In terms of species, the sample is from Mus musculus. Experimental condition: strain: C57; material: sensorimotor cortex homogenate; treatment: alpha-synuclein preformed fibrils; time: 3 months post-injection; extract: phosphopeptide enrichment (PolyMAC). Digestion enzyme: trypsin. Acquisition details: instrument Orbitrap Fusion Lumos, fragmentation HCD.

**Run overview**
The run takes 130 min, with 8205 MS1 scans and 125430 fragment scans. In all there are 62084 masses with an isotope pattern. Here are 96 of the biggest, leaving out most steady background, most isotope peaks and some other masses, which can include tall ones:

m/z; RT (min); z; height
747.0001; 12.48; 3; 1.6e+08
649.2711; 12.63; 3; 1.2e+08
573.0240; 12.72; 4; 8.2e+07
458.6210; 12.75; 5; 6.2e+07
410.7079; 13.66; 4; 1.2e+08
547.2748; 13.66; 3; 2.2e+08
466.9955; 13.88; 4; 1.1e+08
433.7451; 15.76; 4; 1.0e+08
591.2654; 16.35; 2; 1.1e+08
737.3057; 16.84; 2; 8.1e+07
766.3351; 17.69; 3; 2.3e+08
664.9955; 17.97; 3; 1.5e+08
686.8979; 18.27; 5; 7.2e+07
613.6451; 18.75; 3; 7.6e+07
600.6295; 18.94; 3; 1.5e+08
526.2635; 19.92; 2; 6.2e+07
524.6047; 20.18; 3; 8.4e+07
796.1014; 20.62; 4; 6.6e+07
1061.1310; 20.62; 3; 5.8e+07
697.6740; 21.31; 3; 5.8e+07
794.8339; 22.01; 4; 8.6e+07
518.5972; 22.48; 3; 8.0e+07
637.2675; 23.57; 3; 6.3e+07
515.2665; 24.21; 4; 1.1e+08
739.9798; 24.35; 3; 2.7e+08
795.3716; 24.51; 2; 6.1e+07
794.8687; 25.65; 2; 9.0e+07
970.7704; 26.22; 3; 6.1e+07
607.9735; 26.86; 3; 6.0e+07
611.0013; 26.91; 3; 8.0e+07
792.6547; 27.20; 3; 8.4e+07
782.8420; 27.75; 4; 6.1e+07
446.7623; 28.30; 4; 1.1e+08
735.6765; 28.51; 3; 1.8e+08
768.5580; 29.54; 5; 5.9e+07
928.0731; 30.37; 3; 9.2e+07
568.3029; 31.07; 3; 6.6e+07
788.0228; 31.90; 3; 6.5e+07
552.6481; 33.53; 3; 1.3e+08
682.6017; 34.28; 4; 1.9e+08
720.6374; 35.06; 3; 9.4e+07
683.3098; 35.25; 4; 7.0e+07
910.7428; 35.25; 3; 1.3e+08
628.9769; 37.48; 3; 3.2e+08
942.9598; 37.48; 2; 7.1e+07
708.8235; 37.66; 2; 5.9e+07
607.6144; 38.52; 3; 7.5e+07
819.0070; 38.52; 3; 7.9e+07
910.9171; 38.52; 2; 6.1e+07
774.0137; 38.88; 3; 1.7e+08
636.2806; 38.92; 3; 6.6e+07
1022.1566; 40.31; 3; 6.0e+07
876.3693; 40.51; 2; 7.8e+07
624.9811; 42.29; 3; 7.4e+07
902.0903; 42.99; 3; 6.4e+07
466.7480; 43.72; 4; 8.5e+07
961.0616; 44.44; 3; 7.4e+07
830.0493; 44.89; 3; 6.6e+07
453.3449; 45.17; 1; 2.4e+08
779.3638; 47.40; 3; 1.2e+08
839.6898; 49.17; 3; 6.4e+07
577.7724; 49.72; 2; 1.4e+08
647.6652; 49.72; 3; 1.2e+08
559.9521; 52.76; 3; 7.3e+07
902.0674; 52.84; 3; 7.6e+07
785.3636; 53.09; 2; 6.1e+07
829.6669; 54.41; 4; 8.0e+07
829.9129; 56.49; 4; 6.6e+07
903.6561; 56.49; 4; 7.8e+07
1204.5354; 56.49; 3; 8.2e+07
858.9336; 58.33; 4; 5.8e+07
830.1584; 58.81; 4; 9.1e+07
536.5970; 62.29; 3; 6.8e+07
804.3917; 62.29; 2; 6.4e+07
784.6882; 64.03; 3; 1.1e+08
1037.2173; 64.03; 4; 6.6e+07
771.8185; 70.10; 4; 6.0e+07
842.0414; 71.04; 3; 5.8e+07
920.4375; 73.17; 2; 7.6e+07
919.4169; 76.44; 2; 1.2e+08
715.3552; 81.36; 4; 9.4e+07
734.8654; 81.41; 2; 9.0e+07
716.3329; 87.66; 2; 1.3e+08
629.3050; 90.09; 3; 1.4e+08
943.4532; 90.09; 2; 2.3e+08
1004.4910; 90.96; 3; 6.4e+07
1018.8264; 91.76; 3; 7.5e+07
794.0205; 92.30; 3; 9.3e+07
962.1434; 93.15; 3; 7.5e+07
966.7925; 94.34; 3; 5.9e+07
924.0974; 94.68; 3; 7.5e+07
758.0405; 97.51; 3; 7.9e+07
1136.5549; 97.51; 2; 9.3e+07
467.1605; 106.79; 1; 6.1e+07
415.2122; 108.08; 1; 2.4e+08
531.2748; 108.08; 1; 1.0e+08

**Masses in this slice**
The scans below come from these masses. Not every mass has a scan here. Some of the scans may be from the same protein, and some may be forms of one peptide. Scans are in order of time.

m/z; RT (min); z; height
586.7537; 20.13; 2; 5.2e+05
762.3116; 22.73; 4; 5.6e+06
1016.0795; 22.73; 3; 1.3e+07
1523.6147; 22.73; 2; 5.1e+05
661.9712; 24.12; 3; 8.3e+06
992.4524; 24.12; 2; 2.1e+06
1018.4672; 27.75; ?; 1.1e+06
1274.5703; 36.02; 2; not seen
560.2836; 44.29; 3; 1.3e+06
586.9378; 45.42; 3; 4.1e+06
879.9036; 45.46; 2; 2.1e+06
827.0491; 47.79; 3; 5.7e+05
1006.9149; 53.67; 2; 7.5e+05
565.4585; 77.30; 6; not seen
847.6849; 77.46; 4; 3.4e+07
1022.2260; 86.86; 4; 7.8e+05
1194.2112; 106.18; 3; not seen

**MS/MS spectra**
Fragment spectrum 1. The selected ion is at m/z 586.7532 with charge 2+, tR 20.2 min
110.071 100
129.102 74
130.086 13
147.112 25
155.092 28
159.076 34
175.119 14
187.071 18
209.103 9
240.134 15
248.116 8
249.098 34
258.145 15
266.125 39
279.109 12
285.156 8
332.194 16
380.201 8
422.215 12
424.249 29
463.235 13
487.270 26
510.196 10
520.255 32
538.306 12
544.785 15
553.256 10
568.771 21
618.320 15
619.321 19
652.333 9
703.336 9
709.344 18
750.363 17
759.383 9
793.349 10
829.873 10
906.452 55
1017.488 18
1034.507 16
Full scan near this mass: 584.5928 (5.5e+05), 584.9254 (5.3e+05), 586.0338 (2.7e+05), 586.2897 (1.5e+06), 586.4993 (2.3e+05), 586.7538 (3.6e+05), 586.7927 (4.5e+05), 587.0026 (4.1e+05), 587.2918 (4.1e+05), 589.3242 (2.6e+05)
Putative IDs: no confident match

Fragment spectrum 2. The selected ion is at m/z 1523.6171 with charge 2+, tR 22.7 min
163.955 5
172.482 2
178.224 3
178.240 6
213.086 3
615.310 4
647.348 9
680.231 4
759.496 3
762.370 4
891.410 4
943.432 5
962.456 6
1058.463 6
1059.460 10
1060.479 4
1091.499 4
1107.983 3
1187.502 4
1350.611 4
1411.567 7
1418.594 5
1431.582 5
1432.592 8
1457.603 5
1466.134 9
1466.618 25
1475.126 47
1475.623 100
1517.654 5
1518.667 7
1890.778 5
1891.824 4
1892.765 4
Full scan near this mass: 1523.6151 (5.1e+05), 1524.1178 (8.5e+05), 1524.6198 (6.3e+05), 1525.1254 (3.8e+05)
Putative IDs:
- KVEEEQEADEEDVS(ph)EEEAEDREGASK, fairly high, 90%
Protein: Thioredoxin-related transmembrane protein 1 (Tmx1, Q8VBT0)
Identified fragments: 647.348 -> y6, 1432.592 -> b12 M+1, 1518.667 -> y14-H3PO4 M+1, 1058.463 -> b9, 962.456 -> y9, 1431.582 -> b12, 1418.594 -> y13-H3PO4, 1517.654 -> y14-H3PO4, 1890.778 -> y17-H3PO4, 943.432 -> b8, 1187.502 -> b10, 891.410 -> y8, 762.370 -> y7, 615.310 -> b5, 1091.499 -> y10

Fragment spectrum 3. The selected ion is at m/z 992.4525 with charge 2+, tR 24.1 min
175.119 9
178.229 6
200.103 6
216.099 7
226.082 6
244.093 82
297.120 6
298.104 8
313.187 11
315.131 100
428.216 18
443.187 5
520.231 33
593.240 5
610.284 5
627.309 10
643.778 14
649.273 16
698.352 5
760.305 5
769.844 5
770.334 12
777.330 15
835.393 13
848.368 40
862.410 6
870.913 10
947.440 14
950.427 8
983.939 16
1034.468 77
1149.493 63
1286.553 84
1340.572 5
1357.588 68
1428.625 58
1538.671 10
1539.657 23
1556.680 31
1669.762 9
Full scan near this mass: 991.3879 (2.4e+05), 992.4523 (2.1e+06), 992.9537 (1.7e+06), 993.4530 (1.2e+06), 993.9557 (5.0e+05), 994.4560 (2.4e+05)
Putative IDs:
- NEAIQAAHDSVAQEGQC(cam)R, high, 99%
Protein: Ubiquitin carboxyl-terminal hydrolase isozyme L1 (Uchl1, Q9R0P9)
Identified fragments: 315.131 -> b3, 1286.553 -> y11, 244.093 -> b2, 1034.468 -> y9, 1357.588 -> y12, 1149.493 -> y10, 1428.625 -> y13, 848.368 -> y7, 520.231 -> y4, 1556.680 -> y14, 1539.657 -> y14-NH3, 428.216 -> b4, 649.273 -> y5, 983.939 -> precursor-NH3++, 777.330 -> y6, 947.440 -> y8, 643.778 -> y11++, 835.393 -> b8, 770.334 -> y14-NH3++, 313.187 -> internal-AIQ, 1538.671 -> y14-H2O, 870.913 -> y16++, 627.309 -> b6, 175.119 -> y1, 1669.762 -> y15, 298.104 -> b3-NH3, 950.427 -> b9, 216.099 -> a2, 226.082 -> b2-H2O, 297.120 -> b3-H2O, 200.103 -> internal-QA, 769.844 -> y14-H2O++, 443.187 -> internal-QEGQ, 610.284 -> b6-NH3, 698.352 -> b7, 760.305 -> y6-NH3, 1340.572 -> y12-NH3

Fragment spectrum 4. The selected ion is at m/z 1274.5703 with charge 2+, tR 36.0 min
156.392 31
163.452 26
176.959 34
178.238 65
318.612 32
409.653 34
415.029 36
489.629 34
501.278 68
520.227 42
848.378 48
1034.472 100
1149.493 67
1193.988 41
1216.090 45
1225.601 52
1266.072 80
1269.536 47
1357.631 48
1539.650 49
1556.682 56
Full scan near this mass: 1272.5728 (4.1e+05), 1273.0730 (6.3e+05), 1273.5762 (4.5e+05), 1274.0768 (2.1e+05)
Against scan 3, the neutral mass is about 564.24 Da heavier. Shared peaks include that scan's y4, y7, y9, y10 and y14.
Putative IDs:
- C(cam)FEKNEAIQAAHDSVAQEGQC(cam)R, low, 60%
Protein: Ubiquitin carboxyl-terminal hydrolase isozyme L1 (Uchl1, Q9R0P9), if the peptide is right
Identified fragments: 1034.472 -> y9, 1266.072 -> precursor-NH3++, 1149.493 -> y10, 1556.682 -> y14, 1539.650 -> y14-NH3, 848.378 -> y7, 1269.536 -> y11-NH3, 520.227 -> y4

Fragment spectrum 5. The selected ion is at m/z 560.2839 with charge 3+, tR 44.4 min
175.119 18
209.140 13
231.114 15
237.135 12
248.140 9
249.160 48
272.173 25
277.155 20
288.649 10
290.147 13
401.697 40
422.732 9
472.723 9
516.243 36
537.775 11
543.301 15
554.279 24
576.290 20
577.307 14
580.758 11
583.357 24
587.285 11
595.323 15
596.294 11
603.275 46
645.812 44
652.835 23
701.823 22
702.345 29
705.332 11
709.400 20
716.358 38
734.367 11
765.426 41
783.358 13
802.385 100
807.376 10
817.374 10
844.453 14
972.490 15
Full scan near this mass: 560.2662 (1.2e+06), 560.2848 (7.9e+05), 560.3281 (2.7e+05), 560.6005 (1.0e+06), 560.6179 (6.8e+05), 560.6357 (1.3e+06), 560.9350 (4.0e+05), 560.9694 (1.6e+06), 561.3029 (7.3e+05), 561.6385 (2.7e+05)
Putative IDs:
- QFLSETEKLSPEDR, high, 99%
Protein: Ubiquitin carboxyl-terminal hydrolase isozyme L1 (Uchl1, Q9R0P9)
Identified fragments: 603.275 -> y5, 645.812 -> y11++, 716.358 -> y6, 516.243 -> y4, 554.279 -> precursor-H2O+++, 175.119 -> y1, 844.453 -> y7, 290.147 -> y2, 537.775 -> y9++, 587.285 -> b5-H2O, 817.374 -> b7-H2O, 248.140 -> a2, 422.732 -> y7++
Probably mixed in: HVLSGTLGIPEHTYR (3+), giving 237.135 -> b2, 576.290 -> y4, 595.323 -> b6, 705.332 -> y5, 765.426 -> b8, 802.385 -> y6, 972.490 -> y8

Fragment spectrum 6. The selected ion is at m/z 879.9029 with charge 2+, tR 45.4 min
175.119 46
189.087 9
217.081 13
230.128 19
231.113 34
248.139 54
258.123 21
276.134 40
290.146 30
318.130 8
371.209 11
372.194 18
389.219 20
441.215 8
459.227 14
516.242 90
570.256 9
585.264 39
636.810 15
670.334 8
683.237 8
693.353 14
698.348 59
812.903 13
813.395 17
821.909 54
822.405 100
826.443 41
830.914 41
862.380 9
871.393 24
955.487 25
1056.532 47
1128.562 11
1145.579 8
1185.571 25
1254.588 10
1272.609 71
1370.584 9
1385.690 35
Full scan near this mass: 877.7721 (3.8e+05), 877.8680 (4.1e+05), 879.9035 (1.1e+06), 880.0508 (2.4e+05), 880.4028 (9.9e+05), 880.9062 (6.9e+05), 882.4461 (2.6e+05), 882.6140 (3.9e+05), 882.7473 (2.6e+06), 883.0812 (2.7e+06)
Compared with scan 5, this peptide measures about 79.96 Da heavier. Shared peaks include scan 5's y1, y2 and y4. Shifted by that mass: that scan's y5 to 683.237.
Putative IDs:
- QFLSETEKLS(ph)PEDR, high, 99%
Protein: Ubiquitin carboxyl-terminal hydrolase isozyme L1 (Uchl1, Q9R0P9)
Identified fragments: 516.242 -> y4, 1272.609 -> y11-H3PO4, 698.348 -> y6-H3PO4, 248.139 -> a2, 1056.532 -> y9-H3PO4, 175.119 -> y1, 826.443 -> y7-H3PO4, 830.914 -> precursor-H3PO4++, 276.134 -> b2, 585.264 -> y5-H3PO4, 1385.690 -> y12-H3PO4, 290.146 -> y2, 955.487 -> y8-H3PO4, 1185.571 -> y10-H3PO4, 871.393 -> precursor-NH3++, 258.123 -> b2-H2O, 389.219 -> b3, 372.194 -> b3-NH3, 636.810 -> y11-H3PO4++, 693.353 -> y12-H3PO4++, 459.227 -> b4-NH3, 217.081 -> internal-SE, 371.209 -> b3-H2O, 189.087 -> internal-SE-CO, 1370.584 -> y11, 318.130 -> internal-SET, 683.237 -> y5, 1145.579 -> b10-H3PO4

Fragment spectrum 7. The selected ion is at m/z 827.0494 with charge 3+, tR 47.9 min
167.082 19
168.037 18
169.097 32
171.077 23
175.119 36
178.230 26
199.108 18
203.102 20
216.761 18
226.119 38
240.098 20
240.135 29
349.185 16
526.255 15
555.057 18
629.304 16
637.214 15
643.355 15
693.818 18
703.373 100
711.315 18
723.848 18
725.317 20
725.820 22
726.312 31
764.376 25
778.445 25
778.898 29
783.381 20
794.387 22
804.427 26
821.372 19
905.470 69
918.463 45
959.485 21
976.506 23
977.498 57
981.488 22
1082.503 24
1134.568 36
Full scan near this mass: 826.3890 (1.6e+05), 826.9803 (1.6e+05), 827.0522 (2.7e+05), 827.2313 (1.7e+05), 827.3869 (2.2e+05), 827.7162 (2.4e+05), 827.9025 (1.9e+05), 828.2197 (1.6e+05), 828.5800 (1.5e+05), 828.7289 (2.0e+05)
Putative IDs:
- AESTS(ph)SISSTNSLSAATTPTVGSSR, very low, 20%
- AES(ph)TSSISSTNSLSAATTPTVGSSR, very low, 20%
- AESTSS(ph)ISSTNSLSAATTPTVGSSR, very low, 15%
- AESTSSIS(ph)STNSLSAATTPTVGSSR, very low, 10%
Protein: SH3-containing GRB2-like protein 3-interacting protein 1 (Sgip1, Q8VD37), if the peptide is right
Identified fragments, assuming the first: 703.373 -> y7, 905.470 -> y9, 1134.568 -> y12, 175.119 -> y1, 804.427 -> y8, 976.506 -> y10, 794.387 -> precursor-H3PO4+++, 959.485 -> y10-NH3, 821.372 -> precursor-NH3+++, 349.185 -> y3

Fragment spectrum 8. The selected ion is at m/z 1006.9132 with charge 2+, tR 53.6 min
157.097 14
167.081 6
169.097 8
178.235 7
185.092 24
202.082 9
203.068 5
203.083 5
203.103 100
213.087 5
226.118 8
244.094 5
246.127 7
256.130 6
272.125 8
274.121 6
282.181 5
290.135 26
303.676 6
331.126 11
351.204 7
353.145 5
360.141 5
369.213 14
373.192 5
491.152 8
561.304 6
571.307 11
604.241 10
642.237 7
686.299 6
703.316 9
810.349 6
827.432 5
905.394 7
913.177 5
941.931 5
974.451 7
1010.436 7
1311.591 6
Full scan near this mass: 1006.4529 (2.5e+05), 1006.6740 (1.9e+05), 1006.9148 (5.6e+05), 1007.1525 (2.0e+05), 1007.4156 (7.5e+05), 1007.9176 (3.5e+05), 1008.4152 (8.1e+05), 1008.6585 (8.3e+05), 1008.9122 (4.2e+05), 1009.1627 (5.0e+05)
Putative IDs:
- SNEC(cam)LVSDS(ph)PEGSPALSPS, low, 45%
- SNEC(cam)LVSDSPEGS(ph)PALSPS, low, 45%
Protein: RUN domain-containing protein 3A (Rundc3a, O08576)
Identified fragments, assuming the first: 203.103 -> y2, 290.135 -> y3, 185.092 -> y2-H2O, 369.213 -> internal-SPAL, 331.126 -> b3, 571.307 -> y6, 604.241 -> b5, 202.082 -> b2, 703.316 -> b6, 272.125 -> y3-H2O, 169.097 -> internal-PA, 491.152 -> b4, 246.127 -> internal-C(cam)L-CO, 256.130 -> internal-SPA, 274.121 -> internal-C(cam)L, 203.068 -> internal-SD, 373.192 -> internal-C(cam)LV, 282.181 -> internal-PAL, 244.094 -> internal-NE

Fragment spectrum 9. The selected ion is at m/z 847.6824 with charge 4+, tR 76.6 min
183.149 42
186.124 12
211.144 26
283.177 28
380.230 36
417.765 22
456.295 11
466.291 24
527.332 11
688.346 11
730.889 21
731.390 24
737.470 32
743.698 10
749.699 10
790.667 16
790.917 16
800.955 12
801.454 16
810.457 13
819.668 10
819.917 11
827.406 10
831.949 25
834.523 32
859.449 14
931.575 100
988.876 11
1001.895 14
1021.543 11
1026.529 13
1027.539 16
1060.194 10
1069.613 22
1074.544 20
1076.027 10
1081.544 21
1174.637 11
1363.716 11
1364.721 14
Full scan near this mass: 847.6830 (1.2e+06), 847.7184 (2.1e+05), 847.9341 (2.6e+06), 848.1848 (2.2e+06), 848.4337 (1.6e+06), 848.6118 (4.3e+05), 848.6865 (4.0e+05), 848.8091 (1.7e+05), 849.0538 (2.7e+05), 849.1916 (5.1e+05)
Putative IDs:
- LPPGKPGVGDVSRPFS(ph)PPIHSSS(ph)PPPIAPLAR, very low, 15%
- LPPGKPGVGDVS(ph)RPFS(ph)PPIHSSSPPPIAPLAR, very low, 15%
- LPPGKPGVGDVSRPFS(ph)PPIHS(ph)SSPPPIAPLAR, very low, 5%
- LPPGKPGVGDVS(ph)RPFSPPIHSSS(ph)PPPIAPLAR, very low, 5%
Protein: SH3-containing GRB2-like protein 3-interacting protein 1 (Sgip1, Q8VD37), if the peptide is right
Identified fragments, assuming the first: 931.575 -> y9, 183.149 -> a2, 380.230 -> internal-PPGK, 834.523 -> y8, 737.470 -> y7, 283.177 -> internal-PGK, 211.144 -> b2, 466.291 -> y9++, 417.765 -> y8++, 1081.544 -> y10-NH3, 186.124 -> internal-GK, 456.295 -> y4, 527.332 -> y5, 827.406 -> b16-H2O++

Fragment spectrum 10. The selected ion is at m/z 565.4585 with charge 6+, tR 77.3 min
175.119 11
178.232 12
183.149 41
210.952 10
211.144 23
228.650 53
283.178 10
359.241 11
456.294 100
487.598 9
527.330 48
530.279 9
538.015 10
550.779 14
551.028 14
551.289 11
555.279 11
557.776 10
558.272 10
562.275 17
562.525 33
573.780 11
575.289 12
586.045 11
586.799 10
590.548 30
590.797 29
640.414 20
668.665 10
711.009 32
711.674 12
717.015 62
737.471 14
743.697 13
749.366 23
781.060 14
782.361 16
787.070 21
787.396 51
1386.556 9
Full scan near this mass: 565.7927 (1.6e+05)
Putative IDs:
- LPPGKPGVGDVSRPFS(ph)PPIHSSS(ph)PPPIAPLAR, very low, 25%
- LPPGKPGVGDVSRPFS(ph)PPIHSS(ph)SPPPIAPLAR, very low, 5%
- LPPGKPGVGDVS(ph)RPFSPPIHSSS(ph)PPPIAPLAR, very low, 5%
- LPPGKPGVGDVSRPFS(ph)PPIHS(ph)SSPPPIAPLAR, very low, 5%
Protein: SH3-containing GRB2-like protein 3-interacting protein 1 (Sgip1, Q8VD37), if the peptide is right
Identified fragments, assuming the first: 456.294 -> y4, 228.650 -> y4++, 527.330 -> y5, 183.149 -> a2, 211.144 -> b2, 640.414 -> y6, 737.471 -> y7, 175.119 -> y1, 359.241 -> y3, 283.178 -> internal-PGK

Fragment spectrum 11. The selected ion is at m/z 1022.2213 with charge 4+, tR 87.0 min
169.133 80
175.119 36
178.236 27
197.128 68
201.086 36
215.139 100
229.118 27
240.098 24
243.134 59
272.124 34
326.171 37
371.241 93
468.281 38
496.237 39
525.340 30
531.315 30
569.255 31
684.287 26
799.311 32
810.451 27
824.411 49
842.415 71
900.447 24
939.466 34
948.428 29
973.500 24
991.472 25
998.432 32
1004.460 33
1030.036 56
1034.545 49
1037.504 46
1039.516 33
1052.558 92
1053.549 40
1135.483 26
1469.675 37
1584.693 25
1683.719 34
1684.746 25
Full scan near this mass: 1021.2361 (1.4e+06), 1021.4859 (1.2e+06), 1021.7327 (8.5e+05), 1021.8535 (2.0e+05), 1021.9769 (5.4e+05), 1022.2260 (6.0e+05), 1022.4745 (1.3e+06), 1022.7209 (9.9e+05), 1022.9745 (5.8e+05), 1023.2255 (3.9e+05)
Putative IDs:
- ELAEAAKEPLPVEQDDDIEVIVDETSDHTEETS(ph)PVR, low, 55%
- ELAEAAKEPLPVEQDDDIEVIVDETSDHT(ph)EETSPVR, very low, 15%
- ELAEAAKEPLPVEQDDDIEVIVDETSDHTEET(ph)SPVR, very low, 15%
Protein: Autophagy-related protein 16-1 (Atg16l1, Q8C0J2)
Identified fragments, assuming the first: 215.139 -> a2, 371.241 -> y3, 1052.558 -> b10, 169.133 -> internal-PV-CO, 842.415 -> b8, 197.128 -> internal-PV, 243.134 -> b2, 1034.545 -> b10-H2O, 824.411 -> b8-H2O, 1037.504 -> y9-H3PO4, 496.237 -> b5-H2O, 468.281 -> internal-KEPL, 1469.675 -> y13-H3PO4, 326.171 -> internal-PVE, 175.119 -> y1, 201.086 -> internal-AE, 272.124 -> internal-AEA, 939.466 -> b9, 1683.719 -> y15-H3PO4, 998.432 -> y8, 569.255 -> internal-PVEQD, 229.118 -> internal-VE, 684.287 -> internal-PVEQDD, 1135.483 -> y9, 1584.693 -> y14-H3PO4, 900.447 -> y8-H3PO4

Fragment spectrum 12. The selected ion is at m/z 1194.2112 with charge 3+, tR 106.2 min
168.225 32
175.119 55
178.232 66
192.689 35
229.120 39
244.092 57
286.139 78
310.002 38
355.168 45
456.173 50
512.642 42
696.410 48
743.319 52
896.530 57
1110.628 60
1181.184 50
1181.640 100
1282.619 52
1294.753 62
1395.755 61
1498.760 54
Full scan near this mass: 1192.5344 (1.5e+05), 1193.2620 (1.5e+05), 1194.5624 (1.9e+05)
Putative IDs:
- NEET(ph)PEEGNQPWLC(cam)GESFTLADVSLAVTLHR isolated at M+1, low, 45%
- NEETPEEGNQPWLC(cam)GES(ph)FTLADVSLAVTLHR isolated at M+1, very low, 25%
- NEETPEEGNQPWLC(cam)GESFT(ph)LADVSLAVTLHR isolated at M+1, very low, 10%
Protein: Ganglioside-induced differentiation-associated protein 1 (Gdap1, O88741)
Identified fragments, assuming the first: 1181.640 -> y11, 286.139 -> internal-ADV, 1294.753 -> y12, 1110.628 -> y10, 896.530 -> y8, 244.092 -> b2, 175.119 -> y1, 743.319 -> internal-PWLC(cam)GE, 456.173 -> b4-H3PO4, 696.410 -> y6

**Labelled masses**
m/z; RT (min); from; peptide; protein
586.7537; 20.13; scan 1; no label; -
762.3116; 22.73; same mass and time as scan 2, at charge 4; KVEEEQEADEEDVS(ph)EEEAEDREGASK; Tmx1
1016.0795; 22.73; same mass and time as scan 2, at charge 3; KVEEEQEADEEDVS(ph)EEEAEDREGASK; Tmx1
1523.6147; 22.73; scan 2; KVEEEQEADEEDVS(ph)EEEAEDREGASK; Tmx1
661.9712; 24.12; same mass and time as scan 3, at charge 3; NEAIQAAHDSVAQEGQC(cam)R; Uchl1
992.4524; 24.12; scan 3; NEAIQAAHDSVAQEGQC(cam)R; Uchl1
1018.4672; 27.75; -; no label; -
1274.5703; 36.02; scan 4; C(cam)FEKNEAIQAAHDSVAQEGQC(cam)R (uncertain); Uchl1, if the peptide is right
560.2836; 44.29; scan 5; QFLSETEKLSPEDR; Uchl1
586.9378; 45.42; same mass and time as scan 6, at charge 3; QFLSETEKLS(ph)PEDR; Uchl1
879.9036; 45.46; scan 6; QFLSETEKLS(ph)PEDR; Uchl1
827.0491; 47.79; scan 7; AESTS(ph)SISSTNSLSAATTPTVGSSR (only a guess); Sgip1, if the peptide is right
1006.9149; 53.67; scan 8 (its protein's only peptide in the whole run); SNEC(cam)LVSDS(ph)PEGSPALSPS (site uncertain); Rundc3a (rests on one peptide)
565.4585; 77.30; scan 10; LPPGKPGVGDVSRPFS(ph)PPIHSSS(ph)PPPIAPLAR (only a guess); Sgip1, if the peptide is right
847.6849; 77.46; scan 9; LPPGKPGVGDVSRPFS(ph)PPIHSSS(ph)PPPIAPLAR (only a guess); Sgip1, if the peptide is right
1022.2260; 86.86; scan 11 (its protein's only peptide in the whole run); ELAEAAKEPLPVEQDDDIEVIVDETSDHTEETS(ph)PVR (site uncertain); Atg16l1 (rests on one peptide)
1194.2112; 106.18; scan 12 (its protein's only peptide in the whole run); NEET(ph)PEEGNQPWLC(cam)GESFTLADVSLAVTLHR isolated at M+1 (site uncertain); Gdap1 (rests on one peptide)

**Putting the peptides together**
- Scans 3, 5 and 6: 2 peptides of Ubiquitin carboxyl-terminal hydrolase isozyme L1 (Uchl1, Q9R0P9). These scans cover residues 116-129 and 136-153 of its 223 residues. Scan 4 may belong here too.